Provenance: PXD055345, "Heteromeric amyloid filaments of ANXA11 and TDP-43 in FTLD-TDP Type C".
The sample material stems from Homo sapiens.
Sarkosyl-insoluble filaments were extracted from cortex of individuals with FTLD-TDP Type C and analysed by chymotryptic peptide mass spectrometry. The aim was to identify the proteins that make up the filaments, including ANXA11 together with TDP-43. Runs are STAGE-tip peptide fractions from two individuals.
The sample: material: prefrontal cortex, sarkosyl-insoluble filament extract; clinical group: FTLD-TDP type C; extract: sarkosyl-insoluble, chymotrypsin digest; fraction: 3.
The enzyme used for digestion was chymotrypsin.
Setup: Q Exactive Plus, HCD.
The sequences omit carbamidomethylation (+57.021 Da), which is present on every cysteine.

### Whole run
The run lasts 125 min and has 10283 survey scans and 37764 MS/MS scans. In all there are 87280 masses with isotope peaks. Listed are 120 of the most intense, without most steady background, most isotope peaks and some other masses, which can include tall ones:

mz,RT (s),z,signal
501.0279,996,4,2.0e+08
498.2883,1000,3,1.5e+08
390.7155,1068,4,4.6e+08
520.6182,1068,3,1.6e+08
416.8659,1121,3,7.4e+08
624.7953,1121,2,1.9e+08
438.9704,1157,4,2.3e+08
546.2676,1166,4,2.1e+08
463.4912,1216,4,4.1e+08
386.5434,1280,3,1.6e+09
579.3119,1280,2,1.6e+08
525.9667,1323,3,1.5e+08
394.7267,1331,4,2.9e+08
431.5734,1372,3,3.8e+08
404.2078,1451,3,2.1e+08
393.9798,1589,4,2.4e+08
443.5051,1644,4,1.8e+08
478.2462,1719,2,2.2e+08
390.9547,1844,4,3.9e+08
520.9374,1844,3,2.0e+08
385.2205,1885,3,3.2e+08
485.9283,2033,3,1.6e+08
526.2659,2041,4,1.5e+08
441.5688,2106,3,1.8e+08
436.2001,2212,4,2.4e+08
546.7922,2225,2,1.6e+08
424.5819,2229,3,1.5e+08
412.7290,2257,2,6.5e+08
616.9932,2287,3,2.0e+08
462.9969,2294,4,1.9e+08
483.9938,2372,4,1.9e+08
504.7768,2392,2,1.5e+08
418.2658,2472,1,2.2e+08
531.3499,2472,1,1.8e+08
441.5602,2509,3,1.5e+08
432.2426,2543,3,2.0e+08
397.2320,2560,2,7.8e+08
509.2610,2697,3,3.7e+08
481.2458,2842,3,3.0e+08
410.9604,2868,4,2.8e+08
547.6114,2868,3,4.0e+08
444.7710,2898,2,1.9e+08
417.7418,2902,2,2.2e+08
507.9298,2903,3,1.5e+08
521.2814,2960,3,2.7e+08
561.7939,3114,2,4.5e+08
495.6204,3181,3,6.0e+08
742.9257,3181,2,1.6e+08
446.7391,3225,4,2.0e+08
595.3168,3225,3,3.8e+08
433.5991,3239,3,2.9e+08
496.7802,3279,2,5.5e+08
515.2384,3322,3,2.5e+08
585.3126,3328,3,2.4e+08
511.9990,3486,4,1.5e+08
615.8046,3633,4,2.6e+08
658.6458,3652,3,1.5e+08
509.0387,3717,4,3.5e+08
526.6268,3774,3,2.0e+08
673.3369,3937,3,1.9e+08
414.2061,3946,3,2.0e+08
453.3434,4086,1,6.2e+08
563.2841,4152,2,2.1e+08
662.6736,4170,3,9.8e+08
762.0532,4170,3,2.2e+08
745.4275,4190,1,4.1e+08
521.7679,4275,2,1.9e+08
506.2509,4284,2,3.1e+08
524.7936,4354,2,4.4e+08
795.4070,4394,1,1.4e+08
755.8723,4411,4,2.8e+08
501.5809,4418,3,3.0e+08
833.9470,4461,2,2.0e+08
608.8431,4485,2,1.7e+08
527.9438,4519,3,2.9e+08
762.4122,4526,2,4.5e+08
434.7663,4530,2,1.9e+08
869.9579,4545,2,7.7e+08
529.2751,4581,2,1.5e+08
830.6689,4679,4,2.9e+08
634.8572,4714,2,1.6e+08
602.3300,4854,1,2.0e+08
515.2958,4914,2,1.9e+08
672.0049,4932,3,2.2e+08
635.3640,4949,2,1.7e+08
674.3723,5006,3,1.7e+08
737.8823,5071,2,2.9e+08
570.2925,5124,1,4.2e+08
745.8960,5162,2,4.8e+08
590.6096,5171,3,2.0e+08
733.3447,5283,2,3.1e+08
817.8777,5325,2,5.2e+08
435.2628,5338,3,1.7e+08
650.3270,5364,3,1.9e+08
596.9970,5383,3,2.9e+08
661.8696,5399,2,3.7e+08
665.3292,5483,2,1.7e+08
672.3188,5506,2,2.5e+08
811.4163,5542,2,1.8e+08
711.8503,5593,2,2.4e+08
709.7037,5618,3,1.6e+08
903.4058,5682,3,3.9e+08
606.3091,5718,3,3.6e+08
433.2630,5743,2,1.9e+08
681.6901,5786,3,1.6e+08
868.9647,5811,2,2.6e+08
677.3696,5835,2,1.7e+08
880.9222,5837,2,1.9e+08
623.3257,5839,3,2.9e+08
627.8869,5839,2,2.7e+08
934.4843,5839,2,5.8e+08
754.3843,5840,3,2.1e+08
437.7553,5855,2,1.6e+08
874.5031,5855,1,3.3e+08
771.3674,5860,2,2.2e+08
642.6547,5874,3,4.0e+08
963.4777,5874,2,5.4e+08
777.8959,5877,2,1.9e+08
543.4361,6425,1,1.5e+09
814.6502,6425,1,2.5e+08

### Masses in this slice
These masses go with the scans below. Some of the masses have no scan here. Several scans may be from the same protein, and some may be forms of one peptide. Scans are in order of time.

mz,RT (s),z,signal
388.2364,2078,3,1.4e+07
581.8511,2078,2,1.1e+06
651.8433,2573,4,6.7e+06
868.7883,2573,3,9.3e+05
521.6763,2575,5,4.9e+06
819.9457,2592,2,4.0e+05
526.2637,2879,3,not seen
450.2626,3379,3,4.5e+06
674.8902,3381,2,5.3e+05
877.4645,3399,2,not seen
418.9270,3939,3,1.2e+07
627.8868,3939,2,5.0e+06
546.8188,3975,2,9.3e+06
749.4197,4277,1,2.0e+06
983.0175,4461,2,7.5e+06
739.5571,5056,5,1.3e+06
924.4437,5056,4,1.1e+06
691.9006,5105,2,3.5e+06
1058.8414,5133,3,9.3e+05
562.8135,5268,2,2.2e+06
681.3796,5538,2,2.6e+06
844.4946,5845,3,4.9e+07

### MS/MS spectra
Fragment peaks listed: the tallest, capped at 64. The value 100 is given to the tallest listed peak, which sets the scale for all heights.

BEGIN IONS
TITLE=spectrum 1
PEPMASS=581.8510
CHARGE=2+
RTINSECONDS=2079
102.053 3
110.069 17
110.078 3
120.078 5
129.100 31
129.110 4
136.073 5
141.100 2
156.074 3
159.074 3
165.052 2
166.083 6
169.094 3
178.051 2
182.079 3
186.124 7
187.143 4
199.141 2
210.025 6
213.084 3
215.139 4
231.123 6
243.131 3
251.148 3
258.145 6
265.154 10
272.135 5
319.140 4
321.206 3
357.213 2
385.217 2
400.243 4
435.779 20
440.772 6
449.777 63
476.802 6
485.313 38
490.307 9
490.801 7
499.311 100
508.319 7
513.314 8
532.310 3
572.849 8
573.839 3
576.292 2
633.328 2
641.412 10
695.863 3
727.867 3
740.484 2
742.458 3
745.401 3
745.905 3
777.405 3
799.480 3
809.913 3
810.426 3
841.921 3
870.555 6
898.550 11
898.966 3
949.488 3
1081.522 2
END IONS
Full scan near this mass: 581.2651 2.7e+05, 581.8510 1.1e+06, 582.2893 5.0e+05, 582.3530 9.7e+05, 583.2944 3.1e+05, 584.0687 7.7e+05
Ranking:
1. RDIKKTGVVF | confident
From: Reticulon-4 (RTN4, Q9NQC3)
Fragment ions:
imm(F) 120.078
y1 166.083
internal TGV 258.145
y2 265.154
b2 272.135
b5²⁺ 321.206
internal DIK 357.213
b3 385.217
b7²⁺ 400.243
b8-H2O²⁺ 440.772
b8²⁺ 449.777
b9-H2O²⁺ 490.307
b9-NH3²⁺ 490.801
b9²⁺ 499.311
b4 513.314
prec-H2O²⁺ 572.849
b5 641.412
b6 742.458
b7 799.480
a8 870.555
b8 898.550

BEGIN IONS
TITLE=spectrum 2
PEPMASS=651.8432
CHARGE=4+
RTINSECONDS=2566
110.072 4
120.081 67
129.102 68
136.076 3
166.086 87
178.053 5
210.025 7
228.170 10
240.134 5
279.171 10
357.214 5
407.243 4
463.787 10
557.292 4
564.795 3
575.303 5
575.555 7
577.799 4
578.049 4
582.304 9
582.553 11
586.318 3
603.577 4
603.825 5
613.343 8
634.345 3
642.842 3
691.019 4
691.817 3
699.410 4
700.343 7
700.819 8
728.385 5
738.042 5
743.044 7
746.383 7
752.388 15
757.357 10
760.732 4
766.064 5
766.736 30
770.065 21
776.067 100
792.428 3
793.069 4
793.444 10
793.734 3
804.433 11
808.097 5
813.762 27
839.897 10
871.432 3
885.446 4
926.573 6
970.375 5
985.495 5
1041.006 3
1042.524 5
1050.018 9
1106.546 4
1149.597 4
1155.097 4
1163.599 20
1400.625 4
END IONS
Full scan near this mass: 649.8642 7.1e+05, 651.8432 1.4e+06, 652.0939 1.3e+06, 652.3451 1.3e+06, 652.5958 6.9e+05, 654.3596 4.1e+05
Ranking:
1. VKEAEKKLPSDTEKEDRSPSAIF | confident
From: Reticulon-4 (RTN4, Q9NQC3)
Fragment ions:
imm(F) 120.081
y1 166.086
b2 228.170
y2 279.171
b3 357.214
b7²⁺ 407.243
b8²⁺ 463.787
b5 557.292
y10²⁺ 575.303
b11²⁺ 613.343
b18³⁺ 691.019
b13²⁺ 728.385
b20³⁺ 752.388
b21³⁺ 776.067
b14²⁺ 792.428
y21³⁺ 793.069
b22³⁺ 813.762
y15²⁺ 839.897
b8 926.573
y10 1149.597
b21-NH3²⁺ 1155.097
b21²⁺ 1163.599

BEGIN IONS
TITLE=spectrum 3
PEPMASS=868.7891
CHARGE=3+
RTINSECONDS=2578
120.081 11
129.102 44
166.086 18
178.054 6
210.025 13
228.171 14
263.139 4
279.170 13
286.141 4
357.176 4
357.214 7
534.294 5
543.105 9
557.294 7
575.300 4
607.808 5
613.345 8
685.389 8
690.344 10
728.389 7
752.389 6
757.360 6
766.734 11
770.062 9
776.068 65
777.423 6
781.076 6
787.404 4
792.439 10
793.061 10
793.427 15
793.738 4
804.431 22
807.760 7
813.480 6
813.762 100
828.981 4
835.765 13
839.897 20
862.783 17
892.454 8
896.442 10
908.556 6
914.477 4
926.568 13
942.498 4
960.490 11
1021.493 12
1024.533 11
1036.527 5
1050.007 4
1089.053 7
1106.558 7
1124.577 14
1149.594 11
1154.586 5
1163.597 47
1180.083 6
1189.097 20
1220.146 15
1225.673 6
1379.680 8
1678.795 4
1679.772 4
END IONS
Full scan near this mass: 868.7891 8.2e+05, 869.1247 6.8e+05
Same neutral mass as scan 2, at another charge and at about the same time. Shared peaks include that scan's b13²⁺, b14²⁺, b21²⁺, y1, y2, y10, y10²⁺ and y15²⁺.
Ranking:
1. VKEAEKKLPSDTEKEDRSPSAIF | confident
From: Reticulon-4 (RTN4, Q9NQC3)
Fragment ions:
imm(F) 120.081
y1 166.086
b2 228.171
y2 279.170
b3 357.214
y5 534.294
b5 557.294
y10²⁺ 575.300
b11²⁺ 613.345
b6 685.389
y12²⁺ 690.344
b13²⁺ 728.389
y7 777.423
b14²⁺ 792.439
b7 813.480
y22³⁺ 835.765
y15²⁺ 839.897
prec-H2O³⁺ 862.783
y8 892.454
y16²⁺ 896.442
b8-H2O 908.556
b16²⁺ 914.477
b8 926.568
y17²⁺ 960.490
y9 1021.493
y18²⁺ 1024.533
y19²⁺ 1089.053
y20²⁺ 1124.577
y10 1149.594
b21-H2O²⁺ 1154.586
b21²⁺ 1163.597
y21-H2O²⁺ 1180.083
y21²⁺ 1189.097
b22²⁺ 1220.146
b11 1225.673
y12 1379.680
y15 1678.795

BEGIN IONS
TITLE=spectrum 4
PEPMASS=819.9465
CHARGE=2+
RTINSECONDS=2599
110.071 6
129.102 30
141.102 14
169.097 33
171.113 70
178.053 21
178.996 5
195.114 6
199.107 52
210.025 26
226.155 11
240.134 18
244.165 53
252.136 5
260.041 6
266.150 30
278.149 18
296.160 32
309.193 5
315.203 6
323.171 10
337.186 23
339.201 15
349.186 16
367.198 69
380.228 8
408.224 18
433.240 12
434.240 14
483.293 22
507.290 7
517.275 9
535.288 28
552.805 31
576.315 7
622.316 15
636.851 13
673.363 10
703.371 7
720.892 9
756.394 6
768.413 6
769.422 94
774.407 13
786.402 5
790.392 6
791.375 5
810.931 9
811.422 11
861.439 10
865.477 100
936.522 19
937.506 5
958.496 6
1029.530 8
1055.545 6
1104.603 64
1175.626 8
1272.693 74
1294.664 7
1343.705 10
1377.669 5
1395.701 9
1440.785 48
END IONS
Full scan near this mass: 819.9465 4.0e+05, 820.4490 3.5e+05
Ranking:
1. TPPAPAPAAPPSTPAAPK | confident
From: Reticulon-4 (RTN4, Q9NQC3)
Fragment ions:
y1-H2O 129.102
internal PA-CO 141.102
internal PA 169.097
a2 171.113
internal PP 195.114
b2 199.107
y2-H2O 226.155
internal APA 240.134
y2 244.165
internal PPA 266.150
b3-H2O 278.149
b3 296.160
y3 315.203
internal PAPA 337.186
a4 339.201
b4-H2O 349.186
b4 367.198
internal PAPAA 408.224
y9²⁺ 433.240
internal PPAPA 434.240
y5 483.293
a6 507.290
b6-H2O 517.275
b6 535.288
y12²⁺ 552.805
y14²⁺ 636.851
b8 703.371
y16²⁺ 720.892
b9-H2O 756.394
y8 768.413
y17²⁺ 769.422
b9 774.407
prec-H2O²⁺ 810.931
prec-NH3²⁺ 811.422
y9 865.477
y10 936.522
b12 1055.545
y12 1104.603
y13 1175.626
y14 1272.693
y15 1343.705
b16 1395.701
y16 1440.785

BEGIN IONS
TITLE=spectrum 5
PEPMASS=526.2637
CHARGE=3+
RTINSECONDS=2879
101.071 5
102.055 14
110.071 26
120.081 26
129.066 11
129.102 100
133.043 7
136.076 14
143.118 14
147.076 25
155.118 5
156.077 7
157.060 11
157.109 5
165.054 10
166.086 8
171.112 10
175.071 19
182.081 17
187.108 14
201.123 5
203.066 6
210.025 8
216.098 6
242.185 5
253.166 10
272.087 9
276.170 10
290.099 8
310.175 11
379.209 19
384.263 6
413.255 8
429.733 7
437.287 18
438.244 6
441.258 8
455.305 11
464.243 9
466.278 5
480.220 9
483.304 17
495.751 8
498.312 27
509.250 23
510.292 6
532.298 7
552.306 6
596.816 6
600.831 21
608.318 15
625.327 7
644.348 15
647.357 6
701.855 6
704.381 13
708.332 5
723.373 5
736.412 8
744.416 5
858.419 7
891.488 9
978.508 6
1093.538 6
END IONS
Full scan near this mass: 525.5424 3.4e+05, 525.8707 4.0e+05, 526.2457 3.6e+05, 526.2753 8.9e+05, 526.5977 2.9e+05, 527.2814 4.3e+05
Ranking:
1. SSDSPPRPQPAFKY | confident
From: Reticulon-4 (RTN4, Q9NQC3)
Fragment ions:
imm(Q) 101.071
imm(F) 120.081
imm(Y) 136.076
a2 147.076
b2-H2O 157.060
b2 175.071
y1 182.081
b3-H2O 272.087
b3 290.099
y2 310.175
internal SPPR 438.244
y9²⁺ 552.306
y10²⁺ 600.831
y5-NH3 608.318
y5 625.327
y11²⁺ 644.348
internal PRPQPA 647.357
y12²⁺ 701.855

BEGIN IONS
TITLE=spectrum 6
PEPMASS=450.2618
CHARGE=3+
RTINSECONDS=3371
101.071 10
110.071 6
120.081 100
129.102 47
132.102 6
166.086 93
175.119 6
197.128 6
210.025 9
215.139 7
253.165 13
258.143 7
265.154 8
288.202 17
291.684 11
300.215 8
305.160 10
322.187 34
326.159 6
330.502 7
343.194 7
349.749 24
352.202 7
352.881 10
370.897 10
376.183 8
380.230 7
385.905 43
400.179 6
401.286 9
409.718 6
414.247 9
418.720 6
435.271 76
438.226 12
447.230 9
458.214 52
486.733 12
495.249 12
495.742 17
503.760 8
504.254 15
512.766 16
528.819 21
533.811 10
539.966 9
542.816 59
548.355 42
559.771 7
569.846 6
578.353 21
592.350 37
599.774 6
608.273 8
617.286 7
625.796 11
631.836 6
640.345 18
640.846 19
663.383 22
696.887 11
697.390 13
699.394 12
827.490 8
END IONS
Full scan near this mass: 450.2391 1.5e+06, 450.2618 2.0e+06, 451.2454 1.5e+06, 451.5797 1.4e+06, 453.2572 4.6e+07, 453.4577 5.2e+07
Against scan 1, the neutral mass is about 186.08 Da heavier. Recurring here: scan 1's y1 and y2. Moved by the same mass, divided by the ion's charge: that scan's b2 to 458.214 (b3 here), b4 to 699.394 (b5 here), b5 to 827.490 (b6 here), b5²⁺ to 414.247 (b6²⁺ here), b8²⁺ to 542.816 (b9²⁺ here).
Ranking:
1. WRDIKKTGVVF | confident
From: Reticulon-4 (RTN4, Q9NQC3)
Fragment ions:
imm(F) 120.081
y1 166.086
internal TGV 258.143
y2 265.154
b2-NH3 326.159
b6²⁺ 414.247
b3 458.214
b9-H2O²⁺ 533.811
b9²⁺ 542.816
b10²⁺ 592.350
b5 699.394
b6 827.490

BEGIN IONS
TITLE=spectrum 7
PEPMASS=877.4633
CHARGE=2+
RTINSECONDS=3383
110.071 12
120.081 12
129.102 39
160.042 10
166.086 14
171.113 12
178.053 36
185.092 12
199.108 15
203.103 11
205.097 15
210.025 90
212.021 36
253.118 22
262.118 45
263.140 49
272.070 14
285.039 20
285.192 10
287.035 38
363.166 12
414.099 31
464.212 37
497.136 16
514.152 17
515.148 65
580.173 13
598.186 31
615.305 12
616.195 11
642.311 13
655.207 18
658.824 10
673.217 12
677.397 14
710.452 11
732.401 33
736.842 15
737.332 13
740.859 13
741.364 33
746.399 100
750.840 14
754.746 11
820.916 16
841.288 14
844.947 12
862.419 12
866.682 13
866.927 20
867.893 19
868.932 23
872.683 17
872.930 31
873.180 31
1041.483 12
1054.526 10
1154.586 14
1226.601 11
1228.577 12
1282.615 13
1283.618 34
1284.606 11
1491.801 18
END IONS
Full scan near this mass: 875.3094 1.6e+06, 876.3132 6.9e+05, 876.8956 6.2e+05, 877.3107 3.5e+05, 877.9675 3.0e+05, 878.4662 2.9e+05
Ranking:
1. KGVIQAIQKSDEGHPF | fairly confident
From: Reticulon-4 (RTN4, Q9NQC3)
Fragment ions:
imm(H) 110.071
imm(F) 120.081
y1 166.086
y2 263.140
b3 285.192
b7 710.452
b14²⁺ 746.399
y11 1228.577
b14 1491.801

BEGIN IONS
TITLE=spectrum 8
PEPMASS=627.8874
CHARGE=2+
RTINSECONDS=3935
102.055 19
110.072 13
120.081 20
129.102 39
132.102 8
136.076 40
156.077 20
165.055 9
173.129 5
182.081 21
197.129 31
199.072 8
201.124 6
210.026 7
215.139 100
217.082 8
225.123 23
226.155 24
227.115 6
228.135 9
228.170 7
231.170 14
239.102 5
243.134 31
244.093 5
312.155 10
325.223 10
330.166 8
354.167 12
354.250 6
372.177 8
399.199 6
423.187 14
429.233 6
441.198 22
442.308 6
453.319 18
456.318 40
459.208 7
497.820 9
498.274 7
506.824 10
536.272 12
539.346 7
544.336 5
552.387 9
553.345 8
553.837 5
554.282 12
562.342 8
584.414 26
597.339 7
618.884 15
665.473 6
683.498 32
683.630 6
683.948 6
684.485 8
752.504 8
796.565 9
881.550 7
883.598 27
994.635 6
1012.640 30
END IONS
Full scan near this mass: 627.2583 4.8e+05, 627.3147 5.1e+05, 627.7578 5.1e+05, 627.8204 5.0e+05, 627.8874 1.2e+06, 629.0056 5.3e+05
Ranking:
1. EIESIVKPKVL | confident
From: Reticulon-4 (RTN4, Q9NQC3)
Fragment ions:
a1 102.055
y1 132.102
internal SI-CO 173.129
internal ES-H2O 199.072
internal SI 201.124
a2 215.139
internal ES 217.082
b2-H2O 225.123
internal KP 226.155
internal VK 228.170
y2 231.170
b2 243.134
internal IES-H2O 312.155
internal VKP 325.223
internal IES 330.166
b3-H2O 354.167
internal KPK 354.250
b3 372.177
internal ESIV 429.233
b4-H2O 441.198
internal VKPK 453.319
y4 456.318
b4 459.208
y9-H2O²⁺ 497.820
y9²⁺ 506.824
b5-H2O 554.282
b10²⁺ 562.342
y5 584.414
prec-H2O²⁺ 618.884
y7 796.565
y8 883.598
y9-H2O 994.635
y9 1012.640

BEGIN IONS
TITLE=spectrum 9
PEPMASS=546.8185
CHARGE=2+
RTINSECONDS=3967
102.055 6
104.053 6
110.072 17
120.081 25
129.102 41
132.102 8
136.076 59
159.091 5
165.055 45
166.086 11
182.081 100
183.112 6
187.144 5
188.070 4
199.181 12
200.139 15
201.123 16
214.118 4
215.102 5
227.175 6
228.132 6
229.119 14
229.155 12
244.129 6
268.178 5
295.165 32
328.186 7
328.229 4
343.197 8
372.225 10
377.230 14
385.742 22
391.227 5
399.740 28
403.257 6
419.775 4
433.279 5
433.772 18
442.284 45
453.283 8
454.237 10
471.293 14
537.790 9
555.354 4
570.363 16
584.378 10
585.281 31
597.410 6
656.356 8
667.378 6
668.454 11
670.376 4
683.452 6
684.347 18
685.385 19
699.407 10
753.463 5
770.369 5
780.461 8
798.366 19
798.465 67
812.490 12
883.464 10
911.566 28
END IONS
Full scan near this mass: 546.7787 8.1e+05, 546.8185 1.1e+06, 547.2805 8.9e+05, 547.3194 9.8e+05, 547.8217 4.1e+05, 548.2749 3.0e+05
Ranking:
1. KDKVVDLLY | confident
From: a variant or close relative of Reticulon-4 (RTN4, Q9NQC3)
Fragment ions:
imm(Y) 136.076
y1 182.081
internal LL-CO 199.181
internal DL-CO 201.123
internal VD 215.102
internal LL 227.175
internal DL 229.119
b2 244.129
y2 295.165
internal VDL 328.186
b6²⁺ 343.197
b3 372.225
b7-NH3²⁺ 391.227
b7²⁺ 399.740
b4-H2O 453.283
b4 471.293
b5 570.363
b6-H2O 667.378
b6 685.385
b7-H2O 780.461
b7 798.465

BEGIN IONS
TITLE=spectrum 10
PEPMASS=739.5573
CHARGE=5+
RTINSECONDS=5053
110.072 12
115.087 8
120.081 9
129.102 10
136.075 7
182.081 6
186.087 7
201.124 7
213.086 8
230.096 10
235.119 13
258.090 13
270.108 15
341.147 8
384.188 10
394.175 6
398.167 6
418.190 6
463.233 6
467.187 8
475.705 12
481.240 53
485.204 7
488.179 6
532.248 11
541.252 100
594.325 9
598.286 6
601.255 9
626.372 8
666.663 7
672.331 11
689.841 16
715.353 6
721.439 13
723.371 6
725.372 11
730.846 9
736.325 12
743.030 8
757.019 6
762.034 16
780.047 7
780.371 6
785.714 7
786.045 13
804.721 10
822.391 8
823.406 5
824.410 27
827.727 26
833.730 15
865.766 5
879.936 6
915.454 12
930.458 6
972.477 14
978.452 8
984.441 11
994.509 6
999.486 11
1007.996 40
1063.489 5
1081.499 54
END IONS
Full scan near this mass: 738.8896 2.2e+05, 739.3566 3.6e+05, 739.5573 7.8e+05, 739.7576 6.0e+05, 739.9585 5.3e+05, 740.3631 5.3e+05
Ranking:
1. AREYTDLEVSHKSEIANAPDGAGSLPCTELPHDL as its M+1 isotope | confident
From: Reticulon-4 (RTN4, Q9NQC3)
Fragment ions:
imm(H) 110.072
imm(Y) 136.075
internal AN 186.087
internal SL 201.124
internal PD 213.086
internal PC-CO 230.096
internal PH 235.119
internal PC 258.090
internal PDG 270.108
internal APDG 341.147
y3 384.188
internal NAPD 398.167
y4-H2O 463.233
y4 481.240
internal PCTE 488.179
y9-H2O²⁺ 532.248
y9²⁺ 541.252
y5 594.325
b18³⁺ 672.331
b12²⁺ 715.353
y6 723.371
b6 736.325
b20³⁺ 743.030
b21³⁺ 762.034
b22³⁺ 785.714
b22³⁺ iso1 786.045
b23³⁺ 804.721
y7 824.410
b24³⁺ 833.730
b15²⁺ 879.936
b16²⁺ 915.454
b17²⁺ 972.477
b8 978.452
y8 984.441
b18-NH3²⁺ 999.486
b18²⁺ 1007.996
y9-H2O 1063.489
y9 1081.499

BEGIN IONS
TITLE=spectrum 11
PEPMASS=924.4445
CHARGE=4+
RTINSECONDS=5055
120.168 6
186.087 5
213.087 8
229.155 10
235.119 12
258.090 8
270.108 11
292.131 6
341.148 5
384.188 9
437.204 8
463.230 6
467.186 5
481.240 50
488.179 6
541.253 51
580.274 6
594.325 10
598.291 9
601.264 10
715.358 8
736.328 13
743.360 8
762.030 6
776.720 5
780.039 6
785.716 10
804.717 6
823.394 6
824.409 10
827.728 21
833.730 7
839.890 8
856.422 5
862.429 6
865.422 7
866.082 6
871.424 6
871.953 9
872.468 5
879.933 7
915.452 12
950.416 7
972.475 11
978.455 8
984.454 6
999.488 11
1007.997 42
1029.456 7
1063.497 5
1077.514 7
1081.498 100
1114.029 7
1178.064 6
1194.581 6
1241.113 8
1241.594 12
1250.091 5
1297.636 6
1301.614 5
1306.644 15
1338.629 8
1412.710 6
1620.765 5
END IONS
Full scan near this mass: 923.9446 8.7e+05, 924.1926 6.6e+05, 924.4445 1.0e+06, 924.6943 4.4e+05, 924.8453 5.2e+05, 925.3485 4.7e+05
Ranking:
1. AREYTDLEVSHKSEIANAPDGAGSLPCTELPHDL as its M+2 isotope | confident
From: Reticulon-4 (RTN4, Q9NQC3)
Fragment ions:
internal AN 186.087
internal PD 213.087
internal PH 235.119
internal PC 258.090
internal PDG 270.108
internal APDG 341.148
y3 384.188
y4-H2O 463.230
y4 481.240
internal PCTE 488.179
y9²⁺ 541.253
y5 594.325
internal PCTEL 601.264
b12²⁺ 715.358
b6 736.328
b21³⁺ 762.030
b22³⁺ 785.716
b23³⁺ 804.717
b14²⁺ 823.394
y7 824.409
b24³⁺ 833.730
y16²⁺ 839.890
b25³⁺ 871.424
b15²⁺ 879.933
b16²⁺ 915.452
b17²⁺ 972.475
b8 978.455
y8 984.454
b18-NH3²⁺ 999.488
b18²⁺ 1007.997
y9-H2O 1063.497
b9 1077.514
y9 1081.498
b20²⁺ 1114.029
b22²⁺ 1178.064
y10 1194.581
b24²⁺ 1250.091
b25-H2O²⁺ 1297.636
b11 1301.614
b25²⁺ 1306.644
y12 1338.629

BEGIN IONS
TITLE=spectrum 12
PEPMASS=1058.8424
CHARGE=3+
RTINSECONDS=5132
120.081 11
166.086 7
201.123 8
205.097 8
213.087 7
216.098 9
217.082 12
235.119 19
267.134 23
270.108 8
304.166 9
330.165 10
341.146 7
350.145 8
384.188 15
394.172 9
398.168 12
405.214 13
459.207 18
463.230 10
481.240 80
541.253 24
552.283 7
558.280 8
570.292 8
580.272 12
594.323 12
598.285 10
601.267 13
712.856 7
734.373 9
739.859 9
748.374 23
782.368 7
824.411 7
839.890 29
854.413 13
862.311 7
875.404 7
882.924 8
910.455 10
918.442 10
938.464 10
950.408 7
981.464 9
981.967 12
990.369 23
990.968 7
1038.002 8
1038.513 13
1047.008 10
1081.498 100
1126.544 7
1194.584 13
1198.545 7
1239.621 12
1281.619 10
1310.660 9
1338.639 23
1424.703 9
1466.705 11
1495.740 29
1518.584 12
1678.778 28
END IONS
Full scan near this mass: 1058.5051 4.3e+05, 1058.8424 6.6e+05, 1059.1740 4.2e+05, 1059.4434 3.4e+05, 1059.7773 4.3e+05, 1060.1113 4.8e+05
Ranking:
1. TDLEVSHKSEIANAPDGAGSLPCTELPHDL as its M+1 isotope | confident
From: Reticulon-4 (RTN4, Q9NQC3)
Fragment ions:
internal SL 201.123
internal PD 213.087
internal AGS 216.098
b2 217.082
internal PH 235.119
internal PDG 270.108
b3 330.165
internal APDG 341.146
internal PHD 350.145
y3 384.188
internal NAPD 398.168
b4 459.207
y4-H2O 463.230
y4 481.240
y9²⁺ 541.253
b5 558.280
y5 594.323
internal PCTEL 601.267
b13²⁺ 712.856
b14-NH3²⁺ 739.859
b14²⁺ 748.374
b7 782.368
y7 824.411
y16²⁺ 839.890
b16²⁺ 854.413
y17²⁺ 875.404
b17²⁺ 882.924
b8 910.455
b18²⁺ 918.442
b20-H2O²⁺ 981.464
b20-NH3²⁺ 981.967
b21-H2O²⁺ 1038.002
b21-H2O²⁺ iso1 1038.513
b21²⁺ 1047.008
y9 1081.498
b10 1126.544
y10 1194.584
b11 1239.621
y11 1281.619
b12 1310.660
y12 1338.639
b13 1424.703
y14 1466.705
b14 1495.740
y16 1678.778

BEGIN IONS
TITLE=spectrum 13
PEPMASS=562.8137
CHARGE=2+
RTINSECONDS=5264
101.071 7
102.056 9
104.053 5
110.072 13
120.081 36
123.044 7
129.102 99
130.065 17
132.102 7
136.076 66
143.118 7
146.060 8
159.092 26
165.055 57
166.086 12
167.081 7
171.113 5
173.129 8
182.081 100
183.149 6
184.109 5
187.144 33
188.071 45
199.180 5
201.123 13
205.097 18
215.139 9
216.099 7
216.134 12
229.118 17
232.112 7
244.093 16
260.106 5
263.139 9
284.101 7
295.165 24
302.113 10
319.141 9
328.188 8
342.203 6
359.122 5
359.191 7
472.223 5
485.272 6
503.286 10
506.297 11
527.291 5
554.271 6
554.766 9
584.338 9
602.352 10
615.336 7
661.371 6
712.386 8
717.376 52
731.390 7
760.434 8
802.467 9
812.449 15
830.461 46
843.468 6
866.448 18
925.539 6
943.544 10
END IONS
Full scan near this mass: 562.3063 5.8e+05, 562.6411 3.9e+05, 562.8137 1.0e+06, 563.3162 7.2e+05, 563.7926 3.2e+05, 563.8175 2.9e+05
Ranking:
1. SKTSVVDLLY | confident
From: Reticulon-4 (RTN4, Q9NQC3)
Fragment ions:
imm(Y) 136.076
y1 182.081
b2 216.134
y2 295.165
internal VDL 328.188
internal DLL 342.203
b7²⁺ 359.191
b5-H2O 485.272
b5 503.286
b6-H2O 584.338
b6 602.352
b7 717.376
a8 802.467
b8-H2O 812.449
b8 830.461
b9-H2O 925.539
b9 943.544

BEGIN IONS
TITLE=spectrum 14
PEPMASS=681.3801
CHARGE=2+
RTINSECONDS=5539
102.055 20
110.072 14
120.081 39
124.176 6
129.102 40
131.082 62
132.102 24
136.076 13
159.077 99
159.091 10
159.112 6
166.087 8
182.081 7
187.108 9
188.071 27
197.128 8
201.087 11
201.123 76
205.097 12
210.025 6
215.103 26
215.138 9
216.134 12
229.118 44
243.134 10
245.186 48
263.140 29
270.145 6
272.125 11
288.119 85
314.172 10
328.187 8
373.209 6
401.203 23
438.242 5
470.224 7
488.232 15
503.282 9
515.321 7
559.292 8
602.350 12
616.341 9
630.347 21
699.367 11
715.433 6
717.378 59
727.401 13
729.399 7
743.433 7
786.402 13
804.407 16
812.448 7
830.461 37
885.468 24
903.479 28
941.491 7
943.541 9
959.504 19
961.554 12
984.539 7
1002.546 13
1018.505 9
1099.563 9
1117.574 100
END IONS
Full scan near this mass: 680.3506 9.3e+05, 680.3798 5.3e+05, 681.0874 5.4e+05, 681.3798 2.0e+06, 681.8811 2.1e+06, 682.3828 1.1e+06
Ranking:
1. SAELSKTSVVDLL | confident
From: Reticulon-4 (RTN4, Q9NQC3)
Fragment ions:
imm(E) 102.055
a2 131.082
y1 132.102
b2 159.077
internal SV-CO 159.112
internal SV 187.108
internal AE 201.087
internal LS 201.123
internal VD 215.103
internal EL-CO 215.138
internal SK 216.134
internal DL 229.118
internal EL 243.134
y2 245.186
b3 288.119
internal AEL 314.172
internal VDL 328.187
a4 373.209
b4 401.203
b5-H2O 470.224
b5 488.232
b11²⁺ 559.292
y11²⁺ 602.350
b7-H2O 699.367
b7 717.378
b8-H2O 786.402
b8 804.407
b9-H2O 885.468
b9 903.479
y9-H2O 943.541
y9 961.554
b10-H2O 984.539
b10 1002.546
b11-H2O 1099.563
b11 1117.574

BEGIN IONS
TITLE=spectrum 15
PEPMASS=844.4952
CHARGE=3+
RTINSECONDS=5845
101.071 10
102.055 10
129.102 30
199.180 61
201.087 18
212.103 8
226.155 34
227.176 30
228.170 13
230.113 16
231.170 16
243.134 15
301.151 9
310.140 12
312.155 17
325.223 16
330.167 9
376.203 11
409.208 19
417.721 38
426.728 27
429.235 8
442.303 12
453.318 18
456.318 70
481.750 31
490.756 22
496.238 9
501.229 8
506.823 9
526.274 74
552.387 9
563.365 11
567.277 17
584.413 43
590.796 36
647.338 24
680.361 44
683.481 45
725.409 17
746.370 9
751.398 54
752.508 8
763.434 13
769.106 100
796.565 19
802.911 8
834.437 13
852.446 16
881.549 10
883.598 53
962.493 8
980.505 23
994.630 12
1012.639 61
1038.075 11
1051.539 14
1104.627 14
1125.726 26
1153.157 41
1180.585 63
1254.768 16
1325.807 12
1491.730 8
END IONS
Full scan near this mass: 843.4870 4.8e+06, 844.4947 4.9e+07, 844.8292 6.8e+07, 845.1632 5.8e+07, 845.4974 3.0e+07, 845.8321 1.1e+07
Relative to scan 8, this peptide measures about 1276.70 Da heavier. Shared peaks include that scan's y2, y4, y5, y7, y8, y9 and y9²⁺.
Ranking:
1. LLPPDVSALATQAEIESIVKPKVL | confident
From: Reticulon-4 (RTN4, Q9NQC3)
Fragment ions:
imm(Q) 101.071
imm(E) 102.055
a2 199.180
b2 227.176
y2 231.170
internal ATQ 301.151
internal PPD 310.140
internal PDV 312.155
internal VKP 325.223
internal IES 330.167
internal PPDV 409.208
internal ESIV 429.235
y8²⁺ 442.303
internal VKPK 453.318
y4 456.318
internal PPDVS 496.238
y9²⁺ 506.823
y10²⁺ 563.365
internal PPDVSA 567.277
y5 584.413
y6 683.481
y22³⁺ 769.106
y7 796.565
y8 883.598
y9-H2O 994.630
y9 1012.639
y21²⁺ 1104.627
y10 1125.726
y22²⁺ 1153.157
y11 1254.768
y12 1325.807

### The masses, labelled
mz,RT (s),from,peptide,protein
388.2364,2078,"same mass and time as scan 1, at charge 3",RDIKKTGVVF,RTN4
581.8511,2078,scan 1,RDIKKTGVVF,RTN4
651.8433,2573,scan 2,VKEAEKKLPSDTEKEDRSPSAIF,RTN4
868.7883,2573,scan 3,VKEAEKKLPSDTEKEDRSPSAIF,RTN4
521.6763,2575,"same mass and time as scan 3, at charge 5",VKEAEKKLPSDTEKEDRSPSAIF,RTN4
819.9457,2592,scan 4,TPPAPAPAAPPSTPAAPK,RTN4
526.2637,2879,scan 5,SSDSPPRPQPAFKY,RTN4
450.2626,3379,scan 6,WRDIKKTGVVF,RTN4
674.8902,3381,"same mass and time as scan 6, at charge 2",WRDIKKTGVVF,RTN4
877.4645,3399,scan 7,KGVIQAIQKSDEGHPF,RTN4
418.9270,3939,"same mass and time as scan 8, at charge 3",EIESIVKPKVL,RTN4
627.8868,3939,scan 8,EIESIVKPKVL,RTN4
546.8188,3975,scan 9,KDKVVDLLY,a variant or close relative of RTN4
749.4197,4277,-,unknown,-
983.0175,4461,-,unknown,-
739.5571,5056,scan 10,AREYTDLEVSHKSEIANAPDGAGSLPCTELPHDL as its M+1 isotope,RTN4
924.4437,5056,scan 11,AREYTDLEVSHKSEIANAPDGAGSLPCTELPHDL as its M+2 isotope,RTN4
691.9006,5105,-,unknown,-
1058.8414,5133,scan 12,TDLEVSHKSEIANAPDGAGSLPCTELPHDL as its M+1 isotope,RTN4
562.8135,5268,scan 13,SKTSVVDLLY,RTN4
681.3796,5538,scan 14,SAELSKTSVVDLL,RTN4
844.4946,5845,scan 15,LLPPDVSALATQAEIESIVKPKVL,RTN4

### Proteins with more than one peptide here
- Scans 1, 2, 3, 4, 5, 6, 7, 8, 9, 10, 11, 12, 13, 14 and 15: 13 peptides of Reticulon-4 (RTN4, Q9NQC3) or of its close relatives.